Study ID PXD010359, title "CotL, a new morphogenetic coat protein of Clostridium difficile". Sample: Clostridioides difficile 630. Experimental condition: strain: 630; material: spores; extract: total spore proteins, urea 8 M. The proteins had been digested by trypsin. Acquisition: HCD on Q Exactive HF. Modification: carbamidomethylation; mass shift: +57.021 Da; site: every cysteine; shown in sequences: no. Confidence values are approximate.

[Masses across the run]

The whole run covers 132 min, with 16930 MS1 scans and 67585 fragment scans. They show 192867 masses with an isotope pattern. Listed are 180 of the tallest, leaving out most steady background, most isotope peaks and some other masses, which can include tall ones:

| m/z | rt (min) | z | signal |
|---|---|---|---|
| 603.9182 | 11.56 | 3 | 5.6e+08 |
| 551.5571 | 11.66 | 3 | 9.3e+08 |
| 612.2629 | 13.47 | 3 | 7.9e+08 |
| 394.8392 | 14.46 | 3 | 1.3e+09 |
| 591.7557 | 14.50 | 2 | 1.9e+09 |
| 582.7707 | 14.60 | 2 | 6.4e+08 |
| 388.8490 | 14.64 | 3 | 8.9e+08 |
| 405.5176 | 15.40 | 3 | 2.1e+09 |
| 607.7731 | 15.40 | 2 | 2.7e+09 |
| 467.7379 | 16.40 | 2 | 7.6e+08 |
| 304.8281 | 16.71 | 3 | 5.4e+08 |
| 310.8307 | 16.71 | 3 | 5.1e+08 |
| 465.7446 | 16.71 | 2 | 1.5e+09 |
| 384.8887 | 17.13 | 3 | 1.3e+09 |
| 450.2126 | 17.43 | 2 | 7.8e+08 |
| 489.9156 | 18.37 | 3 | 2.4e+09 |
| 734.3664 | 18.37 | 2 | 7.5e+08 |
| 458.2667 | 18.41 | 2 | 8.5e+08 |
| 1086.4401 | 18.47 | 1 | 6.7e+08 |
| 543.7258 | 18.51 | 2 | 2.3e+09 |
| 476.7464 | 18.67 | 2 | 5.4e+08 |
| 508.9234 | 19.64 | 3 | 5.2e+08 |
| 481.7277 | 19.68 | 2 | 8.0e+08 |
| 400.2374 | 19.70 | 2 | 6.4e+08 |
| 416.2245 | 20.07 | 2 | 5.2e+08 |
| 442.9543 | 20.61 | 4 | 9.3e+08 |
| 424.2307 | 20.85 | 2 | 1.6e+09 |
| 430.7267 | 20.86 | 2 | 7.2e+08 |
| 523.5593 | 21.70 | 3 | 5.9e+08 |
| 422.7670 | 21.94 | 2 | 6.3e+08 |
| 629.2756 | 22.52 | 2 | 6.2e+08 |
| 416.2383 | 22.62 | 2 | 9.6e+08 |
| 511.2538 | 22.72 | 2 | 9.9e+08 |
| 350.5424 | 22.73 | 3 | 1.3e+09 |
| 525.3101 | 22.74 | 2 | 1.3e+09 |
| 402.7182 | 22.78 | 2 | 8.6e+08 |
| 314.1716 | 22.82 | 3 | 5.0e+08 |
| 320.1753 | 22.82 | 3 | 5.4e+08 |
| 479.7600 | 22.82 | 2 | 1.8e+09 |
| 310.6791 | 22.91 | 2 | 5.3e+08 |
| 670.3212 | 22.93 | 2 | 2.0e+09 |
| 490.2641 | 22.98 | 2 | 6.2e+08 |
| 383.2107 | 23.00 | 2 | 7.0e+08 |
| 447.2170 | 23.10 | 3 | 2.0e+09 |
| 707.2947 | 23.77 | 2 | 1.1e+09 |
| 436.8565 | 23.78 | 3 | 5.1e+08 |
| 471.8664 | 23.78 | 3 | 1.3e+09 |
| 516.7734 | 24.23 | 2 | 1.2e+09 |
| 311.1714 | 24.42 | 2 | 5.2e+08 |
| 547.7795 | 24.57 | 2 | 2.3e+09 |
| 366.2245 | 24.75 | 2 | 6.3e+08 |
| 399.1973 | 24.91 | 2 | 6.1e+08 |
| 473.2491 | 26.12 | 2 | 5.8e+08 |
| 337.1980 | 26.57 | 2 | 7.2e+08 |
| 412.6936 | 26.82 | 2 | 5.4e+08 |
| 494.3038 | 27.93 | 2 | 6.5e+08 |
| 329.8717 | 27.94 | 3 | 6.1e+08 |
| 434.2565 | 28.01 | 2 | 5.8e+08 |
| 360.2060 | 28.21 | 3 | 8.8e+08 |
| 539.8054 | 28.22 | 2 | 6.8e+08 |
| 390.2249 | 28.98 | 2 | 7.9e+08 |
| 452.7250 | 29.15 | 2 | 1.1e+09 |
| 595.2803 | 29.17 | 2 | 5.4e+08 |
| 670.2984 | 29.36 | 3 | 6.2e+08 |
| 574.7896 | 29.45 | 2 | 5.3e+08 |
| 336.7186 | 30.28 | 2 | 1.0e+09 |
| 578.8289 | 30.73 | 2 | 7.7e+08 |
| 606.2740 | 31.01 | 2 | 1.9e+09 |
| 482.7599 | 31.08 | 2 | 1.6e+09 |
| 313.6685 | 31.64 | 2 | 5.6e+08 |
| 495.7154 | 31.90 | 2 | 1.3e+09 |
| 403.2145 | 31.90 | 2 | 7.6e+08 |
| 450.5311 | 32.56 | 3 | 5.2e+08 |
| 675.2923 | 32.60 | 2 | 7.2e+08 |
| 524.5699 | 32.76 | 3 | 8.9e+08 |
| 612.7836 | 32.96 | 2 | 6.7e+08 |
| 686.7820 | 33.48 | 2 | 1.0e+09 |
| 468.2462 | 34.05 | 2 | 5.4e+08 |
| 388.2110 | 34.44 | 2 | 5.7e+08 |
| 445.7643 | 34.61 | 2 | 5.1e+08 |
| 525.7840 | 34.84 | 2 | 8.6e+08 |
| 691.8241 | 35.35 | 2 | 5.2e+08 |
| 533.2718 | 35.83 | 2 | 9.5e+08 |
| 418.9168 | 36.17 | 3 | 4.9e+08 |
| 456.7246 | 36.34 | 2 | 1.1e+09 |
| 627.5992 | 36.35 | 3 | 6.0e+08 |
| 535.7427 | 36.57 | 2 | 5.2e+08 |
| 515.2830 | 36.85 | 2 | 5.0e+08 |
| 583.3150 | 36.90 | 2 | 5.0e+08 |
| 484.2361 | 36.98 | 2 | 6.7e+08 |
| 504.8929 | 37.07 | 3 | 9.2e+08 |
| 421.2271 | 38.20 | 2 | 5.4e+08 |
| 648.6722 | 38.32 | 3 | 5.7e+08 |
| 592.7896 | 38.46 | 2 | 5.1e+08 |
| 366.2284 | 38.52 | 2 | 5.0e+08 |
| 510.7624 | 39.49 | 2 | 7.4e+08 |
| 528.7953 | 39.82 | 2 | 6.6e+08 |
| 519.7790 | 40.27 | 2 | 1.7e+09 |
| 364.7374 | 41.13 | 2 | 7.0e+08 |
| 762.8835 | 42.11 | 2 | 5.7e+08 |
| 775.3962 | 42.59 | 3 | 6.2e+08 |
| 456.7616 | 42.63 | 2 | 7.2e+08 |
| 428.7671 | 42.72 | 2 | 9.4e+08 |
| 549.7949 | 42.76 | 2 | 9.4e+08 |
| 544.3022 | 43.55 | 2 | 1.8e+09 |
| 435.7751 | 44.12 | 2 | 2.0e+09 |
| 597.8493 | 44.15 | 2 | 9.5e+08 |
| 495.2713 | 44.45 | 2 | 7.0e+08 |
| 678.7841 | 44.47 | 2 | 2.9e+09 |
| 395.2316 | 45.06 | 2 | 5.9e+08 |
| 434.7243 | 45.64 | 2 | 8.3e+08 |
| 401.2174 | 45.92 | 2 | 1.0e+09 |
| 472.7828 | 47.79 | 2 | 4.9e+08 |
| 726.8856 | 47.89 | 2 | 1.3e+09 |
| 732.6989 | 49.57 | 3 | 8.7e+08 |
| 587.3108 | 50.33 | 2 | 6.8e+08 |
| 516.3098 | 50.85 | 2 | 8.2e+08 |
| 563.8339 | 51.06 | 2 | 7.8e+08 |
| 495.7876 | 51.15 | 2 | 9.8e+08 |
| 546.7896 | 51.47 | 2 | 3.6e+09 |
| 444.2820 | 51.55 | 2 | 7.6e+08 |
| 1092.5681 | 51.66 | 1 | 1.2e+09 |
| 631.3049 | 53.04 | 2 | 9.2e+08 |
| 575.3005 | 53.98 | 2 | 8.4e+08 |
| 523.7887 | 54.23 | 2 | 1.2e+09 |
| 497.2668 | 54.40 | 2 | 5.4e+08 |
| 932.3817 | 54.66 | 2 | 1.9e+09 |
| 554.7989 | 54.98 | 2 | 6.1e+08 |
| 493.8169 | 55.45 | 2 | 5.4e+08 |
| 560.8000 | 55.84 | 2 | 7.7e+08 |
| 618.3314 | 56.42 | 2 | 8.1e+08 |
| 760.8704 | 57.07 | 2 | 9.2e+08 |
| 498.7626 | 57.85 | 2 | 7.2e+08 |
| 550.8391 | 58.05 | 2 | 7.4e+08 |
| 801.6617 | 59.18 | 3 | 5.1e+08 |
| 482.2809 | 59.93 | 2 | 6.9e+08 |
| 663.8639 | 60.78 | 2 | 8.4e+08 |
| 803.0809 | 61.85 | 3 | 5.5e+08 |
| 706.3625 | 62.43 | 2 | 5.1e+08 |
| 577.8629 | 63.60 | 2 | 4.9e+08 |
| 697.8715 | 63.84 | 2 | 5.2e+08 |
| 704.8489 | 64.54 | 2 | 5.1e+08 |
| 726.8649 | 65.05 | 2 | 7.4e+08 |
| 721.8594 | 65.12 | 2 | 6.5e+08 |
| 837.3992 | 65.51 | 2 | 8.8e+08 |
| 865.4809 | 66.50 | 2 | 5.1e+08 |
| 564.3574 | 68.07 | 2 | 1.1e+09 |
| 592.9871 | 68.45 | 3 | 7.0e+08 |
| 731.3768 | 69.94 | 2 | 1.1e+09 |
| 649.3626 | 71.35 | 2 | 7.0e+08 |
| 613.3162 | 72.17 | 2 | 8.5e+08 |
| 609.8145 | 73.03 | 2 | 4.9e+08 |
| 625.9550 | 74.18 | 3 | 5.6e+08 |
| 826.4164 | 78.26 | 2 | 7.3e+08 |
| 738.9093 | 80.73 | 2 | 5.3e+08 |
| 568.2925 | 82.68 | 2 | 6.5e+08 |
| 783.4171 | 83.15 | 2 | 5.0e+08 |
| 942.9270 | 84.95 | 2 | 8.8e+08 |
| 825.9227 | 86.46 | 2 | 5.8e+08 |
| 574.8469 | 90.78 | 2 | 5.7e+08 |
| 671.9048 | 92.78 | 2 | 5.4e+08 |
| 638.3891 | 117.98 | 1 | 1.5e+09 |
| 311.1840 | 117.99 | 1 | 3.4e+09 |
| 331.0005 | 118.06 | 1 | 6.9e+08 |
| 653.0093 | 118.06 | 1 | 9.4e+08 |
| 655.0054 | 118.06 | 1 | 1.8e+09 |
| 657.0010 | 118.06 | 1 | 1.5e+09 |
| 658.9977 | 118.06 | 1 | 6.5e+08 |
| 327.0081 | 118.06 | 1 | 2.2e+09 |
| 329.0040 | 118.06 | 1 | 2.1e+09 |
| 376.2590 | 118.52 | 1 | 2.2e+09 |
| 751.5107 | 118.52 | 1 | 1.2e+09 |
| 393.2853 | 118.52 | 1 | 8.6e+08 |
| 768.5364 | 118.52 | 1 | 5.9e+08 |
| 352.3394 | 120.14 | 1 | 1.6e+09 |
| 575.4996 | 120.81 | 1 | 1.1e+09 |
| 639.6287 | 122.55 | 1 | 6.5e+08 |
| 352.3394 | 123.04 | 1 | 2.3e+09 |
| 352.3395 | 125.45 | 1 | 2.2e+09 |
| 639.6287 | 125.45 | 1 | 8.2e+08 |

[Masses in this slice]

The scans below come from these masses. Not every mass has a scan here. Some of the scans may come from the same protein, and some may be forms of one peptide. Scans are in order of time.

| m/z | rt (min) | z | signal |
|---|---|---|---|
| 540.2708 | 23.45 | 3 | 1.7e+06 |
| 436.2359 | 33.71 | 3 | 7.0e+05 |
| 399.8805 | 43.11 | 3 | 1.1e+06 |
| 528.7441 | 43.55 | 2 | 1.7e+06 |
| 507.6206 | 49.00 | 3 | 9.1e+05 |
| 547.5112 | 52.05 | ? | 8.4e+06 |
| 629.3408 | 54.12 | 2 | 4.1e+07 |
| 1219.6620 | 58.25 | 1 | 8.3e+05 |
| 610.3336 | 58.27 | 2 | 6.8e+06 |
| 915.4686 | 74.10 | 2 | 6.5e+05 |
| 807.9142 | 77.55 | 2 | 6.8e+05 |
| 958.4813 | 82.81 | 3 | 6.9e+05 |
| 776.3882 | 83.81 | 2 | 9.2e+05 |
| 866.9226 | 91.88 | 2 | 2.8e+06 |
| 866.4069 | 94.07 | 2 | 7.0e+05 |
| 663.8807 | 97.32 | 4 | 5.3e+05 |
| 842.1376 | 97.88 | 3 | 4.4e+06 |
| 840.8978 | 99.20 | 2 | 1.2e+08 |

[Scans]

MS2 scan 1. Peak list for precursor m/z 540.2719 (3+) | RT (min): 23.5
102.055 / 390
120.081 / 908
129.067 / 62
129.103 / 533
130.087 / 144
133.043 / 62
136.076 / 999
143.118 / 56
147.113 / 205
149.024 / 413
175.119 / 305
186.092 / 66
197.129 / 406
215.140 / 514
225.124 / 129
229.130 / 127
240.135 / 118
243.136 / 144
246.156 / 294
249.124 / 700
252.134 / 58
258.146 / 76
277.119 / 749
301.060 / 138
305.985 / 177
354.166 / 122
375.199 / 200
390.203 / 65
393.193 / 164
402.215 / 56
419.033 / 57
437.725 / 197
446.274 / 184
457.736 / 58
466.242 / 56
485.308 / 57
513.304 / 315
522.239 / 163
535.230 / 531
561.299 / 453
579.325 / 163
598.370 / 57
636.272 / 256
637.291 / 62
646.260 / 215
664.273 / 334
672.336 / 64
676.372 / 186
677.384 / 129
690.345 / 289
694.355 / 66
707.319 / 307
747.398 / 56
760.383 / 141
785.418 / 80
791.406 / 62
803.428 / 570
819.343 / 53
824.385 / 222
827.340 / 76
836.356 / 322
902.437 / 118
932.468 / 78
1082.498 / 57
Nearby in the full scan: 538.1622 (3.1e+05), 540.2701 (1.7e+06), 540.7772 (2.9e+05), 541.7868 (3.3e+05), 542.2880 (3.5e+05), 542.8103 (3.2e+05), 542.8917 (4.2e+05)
Annotated peaks: no ion series assigned
Leading candidate: not identified

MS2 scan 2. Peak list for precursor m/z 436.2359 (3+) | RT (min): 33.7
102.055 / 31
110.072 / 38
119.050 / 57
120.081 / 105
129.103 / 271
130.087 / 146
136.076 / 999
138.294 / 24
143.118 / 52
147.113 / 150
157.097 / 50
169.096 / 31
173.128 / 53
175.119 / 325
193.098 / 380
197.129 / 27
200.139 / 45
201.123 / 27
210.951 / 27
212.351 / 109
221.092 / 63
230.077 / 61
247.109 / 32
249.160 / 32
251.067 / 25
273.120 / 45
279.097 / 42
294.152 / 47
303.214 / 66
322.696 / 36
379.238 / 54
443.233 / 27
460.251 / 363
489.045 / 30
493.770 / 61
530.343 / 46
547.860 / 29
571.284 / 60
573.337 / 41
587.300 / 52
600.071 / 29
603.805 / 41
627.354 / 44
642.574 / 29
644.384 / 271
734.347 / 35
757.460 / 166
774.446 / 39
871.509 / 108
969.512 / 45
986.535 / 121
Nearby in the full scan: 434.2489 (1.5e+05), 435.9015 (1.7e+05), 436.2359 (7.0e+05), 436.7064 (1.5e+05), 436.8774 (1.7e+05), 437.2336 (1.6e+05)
Annotated peaks: y1 = 175.119 | y2 = 303.214 | y4 = 530.343 | y5 = 644.384 | y5^2 = 322.696 | y6 = 757.460 | y6^2 = 379.238 | y7 = 871.509 | y8 = 986.535 | y8^2 = 493.770 | y10^2 = 603.805 | b2 = 157.097 | y3-NH3^2 = 200.139 | y5-NH3 = 627.354 | y8-NH3 = 969.512 | a2 = 129.103 | internal-GY-CO = 193.098 | internal-GY = 221.092 | internal-DN = 230.077 | internal-YD = 279.097 | Imm-Y = 136.076
Leading candidate: VGYDNLNNIKR picked at isotope +1
ID confidence: 99%
Protein: DNA helicase RecQ (recQ, Q186Q8)

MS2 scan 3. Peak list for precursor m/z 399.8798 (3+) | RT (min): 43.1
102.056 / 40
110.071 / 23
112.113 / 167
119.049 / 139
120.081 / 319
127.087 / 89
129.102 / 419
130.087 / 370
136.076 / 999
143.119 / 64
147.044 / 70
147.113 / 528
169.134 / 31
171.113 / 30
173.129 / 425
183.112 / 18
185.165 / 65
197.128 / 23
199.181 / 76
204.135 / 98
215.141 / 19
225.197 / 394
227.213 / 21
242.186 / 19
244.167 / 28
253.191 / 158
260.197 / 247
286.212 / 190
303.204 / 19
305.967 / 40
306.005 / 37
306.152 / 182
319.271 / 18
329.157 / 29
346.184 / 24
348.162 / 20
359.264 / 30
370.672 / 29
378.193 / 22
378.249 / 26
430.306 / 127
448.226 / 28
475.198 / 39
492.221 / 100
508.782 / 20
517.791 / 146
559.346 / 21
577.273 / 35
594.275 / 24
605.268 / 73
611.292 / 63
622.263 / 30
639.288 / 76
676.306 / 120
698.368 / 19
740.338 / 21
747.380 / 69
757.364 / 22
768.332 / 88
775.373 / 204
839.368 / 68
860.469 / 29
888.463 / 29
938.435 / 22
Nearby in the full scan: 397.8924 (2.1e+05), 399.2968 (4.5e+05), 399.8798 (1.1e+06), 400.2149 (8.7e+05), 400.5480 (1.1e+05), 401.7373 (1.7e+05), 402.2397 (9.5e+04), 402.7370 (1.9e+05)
Annotated peaks: y1 = 147.113 | y2 = 260.197 | y3 = 359.264 | y4 = 430.306 | y5 = 559.346 | y9^2 = 517.791 | b4 = 492.221 | b5 = 639.288 | b6 = 768.332 | b7 = 839.368 | b8 = 938.435 | y1-H2O = 129.102 | y1-NH3 = 130.087 | y2-H2O = 242.186 | y9-H2O^2 = 508.782 | b4-NH3 = 475.198 | b5-NH3 = 622.263 | a5 = 611.292 | a6 = 740.338 | internal-AV-CO = 143.119 | internal-AV = 171.113 | internal-GRD = 329.157 | Imm-E = 102.056 | Imm-F = 120.081 | Imm-Y = 136.076
Leading candidate: YGRDFEAVIK
ID confidence: 99%
Protein: DNA helicase RecQ (recQ, Q186Q8)

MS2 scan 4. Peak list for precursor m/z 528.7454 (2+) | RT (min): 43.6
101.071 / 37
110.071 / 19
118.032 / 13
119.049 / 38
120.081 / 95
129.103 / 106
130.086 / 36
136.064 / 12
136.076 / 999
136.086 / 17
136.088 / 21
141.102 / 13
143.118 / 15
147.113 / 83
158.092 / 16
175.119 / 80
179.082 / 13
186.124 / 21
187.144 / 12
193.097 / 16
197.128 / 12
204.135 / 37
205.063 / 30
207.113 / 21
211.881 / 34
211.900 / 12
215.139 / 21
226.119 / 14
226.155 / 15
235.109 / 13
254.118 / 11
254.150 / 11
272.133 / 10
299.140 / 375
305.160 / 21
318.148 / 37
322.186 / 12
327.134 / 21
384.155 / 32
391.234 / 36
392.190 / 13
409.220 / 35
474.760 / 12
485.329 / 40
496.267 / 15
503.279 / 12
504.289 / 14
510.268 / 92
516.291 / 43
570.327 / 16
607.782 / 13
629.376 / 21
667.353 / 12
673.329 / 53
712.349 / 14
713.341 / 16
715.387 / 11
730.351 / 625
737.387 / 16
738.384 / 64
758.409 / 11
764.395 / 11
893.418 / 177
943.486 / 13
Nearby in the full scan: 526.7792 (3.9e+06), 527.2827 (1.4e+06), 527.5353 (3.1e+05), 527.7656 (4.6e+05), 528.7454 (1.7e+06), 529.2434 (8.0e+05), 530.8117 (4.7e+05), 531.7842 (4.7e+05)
Annotated peaks: y1 = 175.119 | y2 = 322.186 | y3 = 409.220 | y4 = 510.268 | y5 = 673.329 | y6 = 730.351 | y7 = 893.418 | b2 = 327.134 | b3 = 384.155 | y1-NH3 = 158.092 | y2-NH3 = 305.160 | y3-NH3 = 392.190 | y6-H2O = 712.349 | a2 = 299.140 | internal-SF-CO = 207.113 | internal-SF = 235.109 | Imm-F = 120.081 | Imm-Y = 136.076
Leading candidate: YYGYTSFR
ID confidence: 99%
Protein: DNA helicase RecQ (recQ, Q186Q8)

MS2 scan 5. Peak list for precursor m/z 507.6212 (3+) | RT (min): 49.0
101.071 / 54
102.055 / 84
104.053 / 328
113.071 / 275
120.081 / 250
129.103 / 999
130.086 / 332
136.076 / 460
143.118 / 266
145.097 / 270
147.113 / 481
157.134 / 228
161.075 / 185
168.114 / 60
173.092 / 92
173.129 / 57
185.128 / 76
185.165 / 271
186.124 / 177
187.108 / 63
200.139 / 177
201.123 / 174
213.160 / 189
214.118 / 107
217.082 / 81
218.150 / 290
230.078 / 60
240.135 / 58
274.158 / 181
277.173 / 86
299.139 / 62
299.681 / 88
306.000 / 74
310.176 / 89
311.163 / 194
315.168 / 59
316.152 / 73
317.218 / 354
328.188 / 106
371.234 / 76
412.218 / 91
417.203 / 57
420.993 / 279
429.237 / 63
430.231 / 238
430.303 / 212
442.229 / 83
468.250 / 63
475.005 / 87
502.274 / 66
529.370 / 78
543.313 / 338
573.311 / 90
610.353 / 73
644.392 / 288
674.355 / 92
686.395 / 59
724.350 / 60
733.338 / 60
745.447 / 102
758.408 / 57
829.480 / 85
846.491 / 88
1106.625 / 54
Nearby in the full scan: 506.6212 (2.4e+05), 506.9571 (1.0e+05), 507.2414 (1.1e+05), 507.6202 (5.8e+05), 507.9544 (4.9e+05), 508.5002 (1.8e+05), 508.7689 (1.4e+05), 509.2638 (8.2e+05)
Annotated peaks: y1 = 147.113 | y2 = 218.150 | y3 = 317.218 | y4 = 430.303 | y5 = 529.370 | y6 = 644.392 | y7 = 745.447 | y8 = 846.491 | b2 = 173.092 | b4 = 430.231 | b5 = 543.313 | b6 = 674.355 | y1-H2O = 129.103 | y1-NH3 = 130.086 | y2-H2O = 200.139 | y2-NH3 = 201.123 | b4-H2O = 412.218 | a2 = 145.097 | internal-TDV = 316.152 | internal-DVI = 328.188 | internal-TDVI = 429.237 | Imm-E = 102.055 | Imm-M = 104.053
Leading candidate: TAKEIMTTDVIVAK picked at isotope +1
ID confidence: 99%
Protein: Uncharacterized CBS domain protein (CD630_34650, Q180W2)

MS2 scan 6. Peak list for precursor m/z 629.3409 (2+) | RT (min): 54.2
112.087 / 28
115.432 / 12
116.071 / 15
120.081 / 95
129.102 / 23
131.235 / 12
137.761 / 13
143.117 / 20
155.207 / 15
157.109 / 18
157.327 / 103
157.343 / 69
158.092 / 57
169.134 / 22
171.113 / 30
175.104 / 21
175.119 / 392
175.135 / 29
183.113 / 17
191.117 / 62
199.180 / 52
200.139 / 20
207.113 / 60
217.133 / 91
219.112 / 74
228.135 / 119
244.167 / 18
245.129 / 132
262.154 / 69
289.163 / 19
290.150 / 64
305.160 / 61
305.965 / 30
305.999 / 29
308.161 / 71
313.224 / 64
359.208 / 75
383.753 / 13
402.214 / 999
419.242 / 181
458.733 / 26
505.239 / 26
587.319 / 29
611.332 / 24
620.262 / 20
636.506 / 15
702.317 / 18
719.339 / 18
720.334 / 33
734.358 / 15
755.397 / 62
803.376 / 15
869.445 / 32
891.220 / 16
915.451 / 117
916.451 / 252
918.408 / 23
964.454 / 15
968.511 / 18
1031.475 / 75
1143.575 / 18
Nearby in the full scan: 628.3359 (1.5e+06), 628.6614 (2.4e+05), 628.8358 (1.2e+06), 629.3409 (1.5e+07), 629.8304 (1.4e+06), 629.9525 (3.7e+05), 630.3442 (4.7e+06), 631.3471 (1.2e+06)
Annotated peaks: y1 = 175.119 | y2 = 289.163 | y4 = 505.239 | y5 = 620.262 | y6 = 719.339 | y8 = 915.451 | b2 = 171.113 | b3 = 228.135 | y1-H2O = 157.109 | y1-NH3 = 158.092 | y6-NH3 = 702.317 | a2 = 143.117 | a3 = 200.139 | Imm-R-NH3 = 112.087 | y8 iso1 = 916.451
Leading candidate: IGGLPVVDSENR picked at isotope +2
ID confidence: 99%
Protein: Uncharacterized CBS domain protein (CD630_34650, Q180W2)

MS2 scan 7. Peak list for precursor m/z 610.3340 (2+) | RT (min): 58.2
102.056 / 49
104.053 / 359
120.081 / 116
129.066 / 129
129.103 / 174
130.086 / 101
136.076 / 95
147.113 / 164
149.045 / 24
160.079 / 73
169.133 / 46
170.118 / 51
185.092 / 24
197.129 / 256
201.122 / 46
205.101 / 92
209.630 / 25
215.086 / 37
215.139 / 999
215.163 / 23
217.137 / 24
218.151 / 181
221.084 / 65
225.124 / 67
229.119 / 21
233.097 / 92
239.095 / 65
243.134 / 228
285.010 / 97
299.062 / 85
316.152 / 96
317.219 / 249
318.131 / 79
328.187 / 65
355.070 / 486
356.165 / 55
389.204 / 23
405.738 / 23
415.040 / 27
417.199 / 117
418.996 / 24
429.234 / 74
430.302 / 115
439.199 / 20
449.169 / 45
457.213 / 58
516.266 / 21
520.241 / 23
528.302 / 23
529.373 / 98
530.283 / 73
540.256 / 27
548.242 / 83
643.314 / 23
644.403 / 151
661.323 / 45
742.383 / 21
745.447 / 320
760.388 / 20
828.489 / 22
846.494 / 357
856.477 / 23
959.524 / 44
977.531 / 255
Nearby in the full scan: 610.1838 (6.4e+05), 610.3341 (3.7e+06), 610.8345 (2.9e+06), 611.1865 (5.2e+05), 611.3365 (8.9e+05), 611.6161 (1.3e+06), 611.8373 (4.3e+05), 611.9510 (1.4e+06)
Annotated peaks: y1 = 147.113 | y2 = 218.151 | y3 = 317.219 | y4 = 430.302 | y5 = 529.373 | y6 = 644.403 | y7 = 745.447 | y8 = 846.494 | y9 = 977.531 | b2 = 243.134 | y1-H2O = 129.103 | y1-NH3 = 130.086 | y2-NH3 = 201.122 | y8-H2O = 828.489 | y9-H2O = 959.524 | b2-H2O = 225.124 | b3-H2O = 356.165 | b4-H2O = 457.213 | a1 = 102.056 | a2 = 215.139 | internal-MT-CO = 205.101 | internal-MT-H2O = 215.086 | internal-MT = 233.097 | internal-TDV = 316.152 | internal-TTD = 318.131 | internal-DVI = 328.187 | internal-TTDV = 417.199 | internal-TDVI = 429.234 | internal-MTTD = 449.169 | Imm-M = 104.053
Leading candidate: EIMTTDVIVAK
ID confidence: 99%
Protein: Uncharacterized CBS domain protein (CD630_34650, Q180W2)

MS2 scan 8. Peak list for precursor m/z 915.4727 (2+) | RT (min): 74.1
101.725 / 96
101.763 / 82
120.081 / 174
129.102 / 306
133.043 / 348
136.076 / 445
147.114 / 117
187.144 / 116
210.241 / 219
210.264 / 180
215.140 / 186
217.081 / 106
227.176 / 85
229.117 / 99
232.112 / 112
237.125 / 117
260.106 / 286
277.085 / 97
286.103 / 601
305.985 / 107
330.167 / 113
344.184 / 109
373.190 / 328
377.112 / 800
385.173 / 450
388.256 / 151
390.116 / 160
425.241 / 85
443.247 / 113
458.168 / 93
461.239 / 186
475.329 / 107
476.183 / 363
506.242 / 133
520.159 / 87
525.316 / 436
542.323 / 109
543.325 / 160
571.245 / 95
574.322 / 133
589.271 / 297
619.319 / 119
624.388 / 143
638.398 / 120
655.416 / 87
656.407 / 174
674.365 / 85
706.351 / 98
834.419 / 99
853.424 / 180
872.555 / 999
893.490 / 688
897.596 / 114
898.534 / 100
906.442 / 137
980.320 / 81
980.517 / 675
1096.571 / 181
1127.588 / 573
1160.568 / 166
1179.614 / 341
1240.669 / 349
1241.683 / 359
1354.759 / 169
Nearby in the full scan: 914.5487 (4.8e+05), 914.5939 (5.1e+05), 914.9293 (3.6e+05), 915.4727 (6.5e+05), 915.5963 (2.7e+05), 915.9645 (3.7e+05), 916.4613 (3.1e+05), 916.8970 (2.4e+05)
Annotated peaks: y1 = 147.114 | y3 = 388.256 | y4 = 525.316 | y5 = 624.388 | y8 = 893.490 | y9 = 980.517 | y10 = 1127.588 | y11 = 1240.669 | b2 = 217.081 | b3 = 377.112 | b4 = 476.183 | b5 = 589.271 | y1-H2O = 129.102 | b4-H2O = 458.168 | prec-NH3^2 = 906.442 | internal-CVL = 373.190 | internal-PGDVHI = 619.319 | Imm-F = 120.081 | Imm-C(cam) = 133.043 | y11 iso1 = 1241.683
Leading candidate: SECVLLFSPGDVHIQK picked at isotope +1
ID confidence: 99%
Protein: DNA helicase RecQ (recQ, Q186Q8)

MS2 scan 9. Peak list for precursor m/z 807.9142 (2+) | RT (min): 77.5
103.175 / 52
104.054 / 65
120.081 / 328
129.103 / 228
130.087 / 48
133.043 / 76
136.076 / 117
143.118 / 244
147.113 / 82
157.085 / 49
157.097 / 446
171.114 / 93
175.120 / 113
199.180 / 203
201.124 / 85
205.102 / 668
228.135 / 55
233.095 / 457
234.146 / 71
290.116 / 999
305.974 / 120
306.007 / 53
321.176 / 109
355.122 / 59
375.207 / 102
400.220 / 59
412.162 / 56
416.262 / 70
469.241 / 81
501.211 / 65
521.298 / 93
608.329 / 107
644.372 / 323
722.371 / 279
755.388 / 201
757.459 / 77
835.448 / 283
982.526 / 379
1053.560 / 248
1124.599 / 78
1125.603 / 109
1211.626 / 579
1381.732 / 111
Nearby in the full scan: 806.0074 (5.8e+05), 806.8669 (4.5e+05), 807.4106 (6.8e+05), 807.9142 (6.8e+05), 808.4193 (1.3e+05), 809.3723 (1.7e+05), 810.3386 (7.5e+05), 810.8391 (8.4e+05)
Annotated peaks: y1 = 147.113 | y2 = 234.146 | y3 = 321.176 | y5 = 521.298 | y6 = 608.329 | y7 = 722.371 | y8 = 835.448 | y9 = 982.526 | y10 = 1053.560 | y11 = 1124.599 | y12 = 1211.626 | y14 = 1381.732 | b2 = 233.095 | b3 = 290.116 | y1-H2O = 129.103 | y1-NH3 = 130.087 | a2 = 205.102 | internal-GI-CO = 143.118 | internal-GI = 171.114 | internal-IS = 201.124 | internal-IN = 228.135 | internal-FIN = 375.207 | Imm-M = 104.054 | Imm-F = 120.081 | y11 iso1 = 1125.603
Leading candidate: TMGISAAFINSSLSSK picked at isotope +1
ID confidence: 99%
Protein: DNA helicase RecQ (recQ, Q186Q8)

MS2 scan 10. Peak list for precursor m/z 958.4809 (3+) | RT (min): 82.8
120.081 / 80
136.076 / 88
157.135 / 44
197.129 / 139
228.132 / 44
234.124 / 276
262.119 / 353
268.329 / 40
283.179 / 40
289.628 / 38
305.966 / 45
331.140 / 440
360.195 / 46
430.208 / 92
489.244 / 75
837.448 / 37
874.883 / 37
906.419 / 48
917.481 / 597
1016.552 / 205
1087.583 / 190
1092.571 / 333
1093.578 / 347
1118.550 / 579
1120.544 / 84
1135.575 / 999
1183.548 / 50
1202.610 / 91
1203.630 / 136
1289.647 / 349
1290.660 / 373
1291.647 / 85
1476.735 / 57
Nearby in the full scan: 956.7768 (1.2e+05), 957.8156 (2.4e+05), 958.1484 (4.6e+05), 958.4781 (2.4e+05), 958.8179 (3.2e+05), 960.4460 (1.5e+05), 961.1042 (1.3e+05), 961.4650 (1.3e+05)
Annotated peaks: no ion series assigned
Leading candidate: unknown

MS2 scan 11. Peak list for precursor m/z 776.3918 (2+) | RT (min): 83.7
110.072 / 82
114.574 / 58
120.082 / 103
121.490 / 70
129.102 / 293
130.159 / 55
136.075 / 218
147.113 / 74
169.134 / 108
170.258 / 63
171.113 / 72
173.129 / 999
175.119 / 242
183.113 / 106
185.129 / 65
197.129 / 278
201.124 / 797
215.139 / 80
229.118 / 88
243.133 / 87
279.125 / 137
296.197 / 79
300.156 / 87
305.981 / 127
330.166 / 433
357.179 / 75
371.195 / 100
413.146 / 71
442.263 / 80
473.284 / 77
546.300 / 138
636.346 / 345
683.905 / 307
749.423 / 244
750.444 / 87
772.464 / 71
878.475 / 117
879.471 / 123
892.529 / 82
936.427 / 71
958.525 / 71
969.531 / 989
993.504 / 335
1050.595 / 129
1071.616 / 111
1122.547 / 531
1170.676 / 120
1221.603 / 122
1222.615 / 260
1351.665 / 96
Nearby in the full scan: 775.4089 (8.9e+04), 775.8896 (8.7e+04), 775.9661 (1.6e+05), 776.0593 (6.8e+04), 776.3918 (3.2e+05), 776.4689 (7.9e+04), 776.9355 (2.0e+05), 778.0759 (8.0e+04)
Annotated peaks: y1 = 175.119 | y4 = 473.284 | y5 = 636.346 | y6 = 749.423 | y7 = 878.475 | y8 = 993.504 | y9 = 1122.547 | y10 = 1221.603 | b2 = 201.124 | b3 = 330.166 | b2-H2O = 183.113 | a2 = 173.129 | internal-AL = 185.129 | internal-LE-CO = 215.139 | internal-EV = 229.118 | internal-LE = 243.133 | Imm-Y = 136.075 | y7 iso1 = 879.471 | y10 iso1 = 1222.615
Leading candidate: SLEVEDELYNALR picked at isotope +1
ID confidence: 99%
Protein: DNA helicase RecQ (recQ, Q186Q8)

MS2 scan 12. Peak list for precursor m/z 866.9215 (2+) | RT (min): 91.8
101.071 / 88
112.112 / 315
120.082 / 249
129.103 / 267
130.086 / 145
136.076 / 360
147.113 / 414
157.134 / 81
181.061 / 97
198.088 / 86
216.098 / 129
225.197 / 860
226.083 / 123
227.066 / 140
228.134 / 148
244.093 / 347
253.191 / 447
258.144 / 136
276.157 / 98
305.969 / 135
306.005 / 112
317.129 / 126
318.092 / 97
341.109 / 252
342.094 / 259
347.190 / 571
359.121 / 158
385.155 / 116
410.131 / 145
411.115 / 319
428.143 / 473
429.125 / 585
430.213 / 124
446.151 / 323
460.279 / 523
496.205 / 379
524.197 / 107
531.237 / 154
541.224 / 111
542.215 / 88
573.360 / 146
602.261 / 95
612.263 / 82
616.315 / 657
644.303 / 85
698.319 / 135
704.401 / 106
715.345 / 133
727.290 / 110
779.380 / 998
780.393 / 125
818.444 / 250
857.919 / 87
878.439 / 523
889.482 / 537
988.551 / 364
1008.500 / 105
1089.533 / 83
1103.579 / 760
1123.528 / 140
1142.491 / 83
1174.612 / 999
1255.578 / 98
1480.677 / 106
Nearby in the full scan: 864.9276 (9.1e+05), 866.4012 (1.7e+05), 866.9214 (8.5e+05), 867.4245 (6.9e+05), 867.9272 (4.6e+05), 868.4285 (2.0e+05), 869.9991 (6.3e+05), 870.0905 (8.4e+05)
Annotated peaks: y1 = 147.113 | y2 = 276.157 | y3 = 347.190 | y4 = 460.279 | y5 = 573.360 | y6 = 704.401 | y7 = 818.444 | y8 = 889.482 | y9 = 988.551 | y10 = 1103.579 | y11 = 1174.612 | b2 = 244.093 | b3 = 359.121 | b4 = 446.151 | y1-H2O = 129.103 | y1-NH3 = 130.086 | y2-H2O = 258.144 | b2-H2O = 226.083 | b2-NH3 = 227.066 | b3-H2O = 341.109 | b3-NH3 = 342.094 | b4-H2O = 428.143 | b4-NH3 = 429.125 | b5-H2O = 541.224 | b5-NH3 = 542.215 | b6-H2O = 612.263 | b7-H2O = 727.290 | b11-H2O = 1142.491 | b12-H2O = 1255.578 | a1 = 101.071 | a2 = 216.098 | prec-H2O^2 = 857.919 | internal-ANM = 317.129 | internal-DDS = 318.092 | internal-ANML = 430.213
Leading candidate: QDDSIADVANMLIAEK
ID confidence: 99%
Protein: Uncharacterized CBS domain protein (CD630_34650, Q180W2)

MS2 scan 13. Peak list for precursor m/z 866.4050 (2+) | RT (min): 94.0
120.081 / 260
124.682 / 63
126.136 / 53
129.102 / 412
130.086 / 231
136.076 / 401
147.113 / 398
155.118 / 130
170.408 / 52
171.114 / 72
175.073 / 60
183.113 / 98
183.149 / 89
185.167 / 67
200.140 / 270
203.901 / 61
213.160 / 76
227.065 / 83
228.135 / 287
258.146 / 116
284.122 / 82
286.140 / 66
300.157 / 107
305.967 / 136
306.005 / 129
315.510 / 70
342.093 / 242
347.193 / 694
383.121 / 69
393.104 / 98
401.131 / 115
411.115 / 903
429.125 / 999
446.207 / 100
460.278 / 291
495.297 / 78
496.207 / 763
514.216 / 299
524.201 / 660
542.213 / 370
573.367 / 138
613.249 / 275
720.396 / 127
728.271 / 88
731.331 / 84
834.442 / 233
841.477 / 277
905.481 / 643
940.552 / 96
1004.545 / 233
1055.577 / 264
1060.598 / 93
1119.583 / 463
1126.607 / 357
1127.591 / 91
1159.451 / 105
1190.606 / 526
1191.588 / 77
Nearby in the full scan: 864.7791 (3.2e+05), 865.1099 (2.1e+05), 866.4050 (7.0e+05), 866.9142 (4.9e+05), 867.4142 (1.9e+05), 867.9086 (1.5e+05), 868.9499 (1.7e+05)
Against scan 12, the neutral mass is about 1.03 Da lighter. The peaks in common include scan 12's y1, y3, y4 and y5.
Annotated peaks: y1 = 147.113 | y3 = 347.193 | y4 = 460.278 | y5 = 573.367 | y6 = 720.396 | y7 = 834.442 | y8 = 905.481 | y9 = 1004.545 | y10 = 1119.583 | y11 = 1190.606 | b2 = 227.065 | b3 = 342.093 | b4 = 429.125 | b5 = 542.213 | b6 = 613.249 | b7 = 728.271 | b11 = 1159.451 | y1-H2O = 129.102 | y1-NH3 = 130.086 | y2-H2O = 258.146 | y8-CH4SO = 841.477 | y9-CH4SO = 940.552 | y10-CH4SO = 1055.577 | y11-CH4SO = 1126.607 | b4-H2O = 411.115 | b5-H2O = 524.201 | a4 = 401.131 | a5 = 514.216 | internal-VA = 171.114 | internal-ADV = 286.140 | internal-IAD = 300.157 | internal-ANM(ox)L = 446.207
Leading candidate: (pyro)-QDDSIADVANM(ox)LIAEK
ID confidence: 99%
Protein: Uncharacterized CBS domain protein (CD630_34650, Q180W2)

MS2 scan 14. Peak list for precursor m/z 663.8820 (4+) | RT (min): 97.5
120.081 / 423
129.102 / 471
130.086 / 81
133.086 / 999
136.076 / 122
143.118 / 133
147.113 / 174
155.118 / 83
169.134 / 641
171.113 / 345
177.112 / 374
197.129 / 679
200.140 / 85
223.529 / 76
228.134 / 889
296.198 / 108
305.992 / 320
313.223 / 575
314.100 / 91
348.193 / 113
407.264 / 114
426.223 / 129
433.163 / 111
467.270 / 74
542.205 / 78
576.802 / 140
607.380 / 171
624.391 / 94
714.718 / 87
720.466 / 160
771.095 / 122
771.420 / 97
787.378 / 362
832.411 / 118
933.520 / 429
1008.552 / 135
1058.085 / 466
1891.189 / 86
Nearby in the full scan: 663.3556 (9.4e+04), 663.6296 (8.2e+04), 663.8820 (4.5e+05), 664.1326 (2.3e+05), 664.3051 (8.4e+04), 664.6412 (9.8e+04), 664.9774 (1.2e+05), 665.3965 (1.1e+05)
Annotated peaks: y1 = 147.113 | y8 = 933.520 | y8^2 = 467.270 | y18^2 = 1008.552 | y19^2 = 1058.085 | y21^3 = 771.095 | b2 = 171.113 | b3 = 228.134 | y1-H2O = 129.102 | y1-NH3 = 130.086 | a2 = 143.118 | a3 = 200.140 | internal-PVV = 296.198
Leading candidate: IGGLPVVDSENRVVGIISETDILKK picked at isotope +1
ID confidence: 90%
Protein: Uncharacterized CBS domain protein (CD630_34650, Q180W2)

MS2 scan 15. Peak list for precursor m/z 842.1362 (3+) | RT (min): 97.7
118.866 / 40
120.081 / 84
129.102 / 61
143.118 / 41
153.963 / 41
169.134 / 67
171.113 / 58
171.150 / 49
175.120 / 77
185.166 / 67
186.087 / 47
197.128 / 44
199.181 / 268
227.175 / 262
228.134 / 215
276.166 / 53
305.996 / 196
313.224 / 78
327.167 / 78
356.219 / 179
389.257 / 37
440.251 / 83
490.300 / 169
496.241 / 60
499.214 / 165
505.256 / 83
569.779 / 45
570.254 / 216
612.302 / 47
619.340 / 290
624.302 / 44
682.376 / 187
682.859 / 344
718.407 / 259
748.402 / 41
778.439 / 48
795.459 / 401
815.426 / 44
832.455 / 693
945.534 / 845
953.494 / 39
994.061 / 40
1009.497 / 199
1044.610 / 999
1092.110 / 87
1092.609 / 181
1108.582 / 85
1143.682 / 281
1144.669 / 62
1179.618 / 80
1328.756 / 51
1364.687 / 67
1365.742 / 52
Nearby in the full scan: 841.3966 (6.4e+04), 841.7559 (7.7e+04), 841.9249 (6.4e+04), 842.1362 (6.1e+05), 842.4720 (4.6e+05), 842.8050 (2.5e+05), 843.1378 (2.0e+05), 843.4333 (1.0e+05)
Annotated peaks: y6 = 718.407 | y18^2 = 994.061 | y20^2 = 1092.110 | b2 = 171.113 | b3 = 228.134 | b12^2 = 619.340 | y1-H2O = 129.102 | a2 = 143.118 | y20^2 iso1 = 1092.609
Leading candidate: IGGLPVVDSENRVVGIISETDILK picked at isotope +1
ID confidence: 50%
Could also be: IGGLPVVDSEN(deam)RVVGIISETDILK [10%]; another sequence or form [40%]
Either deamidation, or the instrument picked a heavier isotope.
Protein: Uncharacterized CBS domain protein (CD630_34650, Q180W2), if the peptide is right

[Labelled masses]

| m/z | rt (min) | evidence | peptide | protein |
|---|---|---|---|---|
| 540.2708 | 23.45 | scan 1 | no label | - |
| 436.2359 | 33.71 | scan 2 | VGYDNLNNIKR picked at isotope +1 | recQ |
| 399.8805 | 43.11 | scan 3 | YGRDFEAVIK | recQ |
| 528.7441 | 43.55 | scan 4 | YYGYTSFR | recQ |
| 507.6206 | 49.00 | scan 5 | TAKEIMTTDVIVAK picked at isotope +1 | Uncharacterized CBS domain protein (Q180W2) |
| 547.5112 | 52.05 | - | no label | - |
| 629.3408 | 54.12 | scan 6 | IGGLPVVDSENR picked at isotope +2 | Uncharacterized CBS domain protein (Q180W2) |
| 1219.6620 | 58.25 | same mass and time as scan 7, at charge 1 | EIMTTDVIVAK | Uncharacterized CBS domain protein (Q180W2) |
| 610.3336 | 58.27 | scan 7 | EIMTTDVIVAK | Uncharacterized CBS domain protein (Q180W2) |
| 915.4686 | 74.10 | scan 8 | SECVLLFSPGDVHIQK picked at isotope +1 | recQ |
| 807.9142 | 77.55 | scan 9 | TMGISAAFINSSLSSK picked at isotope +1 | recQ |
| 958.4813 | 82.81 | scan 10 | no label | - |
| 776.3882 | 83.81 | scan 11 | SLEVEDELYNALR picked at isotope +1 | recQ |
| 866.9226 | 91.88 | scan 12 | QDDSIADVANMLIAEK | Uncharacterized CBS domain protein (Q180W2) |
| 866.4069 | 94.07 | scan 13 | (pyro)-QDDSIADVANM(ox)LIAEK | Uncharacterized CBS domain protein (Q180W2) |
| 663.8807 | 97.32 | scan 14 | IGGLPVVDSENRVVGIISETDILKK picked at isotope +1 | Uncharacterized CBS domain protein (Q180W2) |
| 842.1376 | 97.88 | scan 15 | IGGLPVVDSENRVVGIISETDILK picked at isotope +1 (only a guess) | Uncharacterized CBS domain protein (Q180W2), if the peptide is right |
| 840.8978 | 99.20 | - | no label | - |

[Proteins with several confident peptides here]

- Scans 2, 3, 4, 8, 9 and 11: 6 peptides of DNA helicase RecQ (recQ, Q186Q8). These scans cover residues 12-19, 79-94, 327-342, 519-531, 582-591 and 787-797 of its 827 residues.
- Scans 5, 6, 7, 12, 13 and 14: 5 peptides of Uncharacterized CBS domain protein (CD630_34650, Q180W2). These scans cover residues 5-59 of its 153 residues. Scan 15 may belong here too.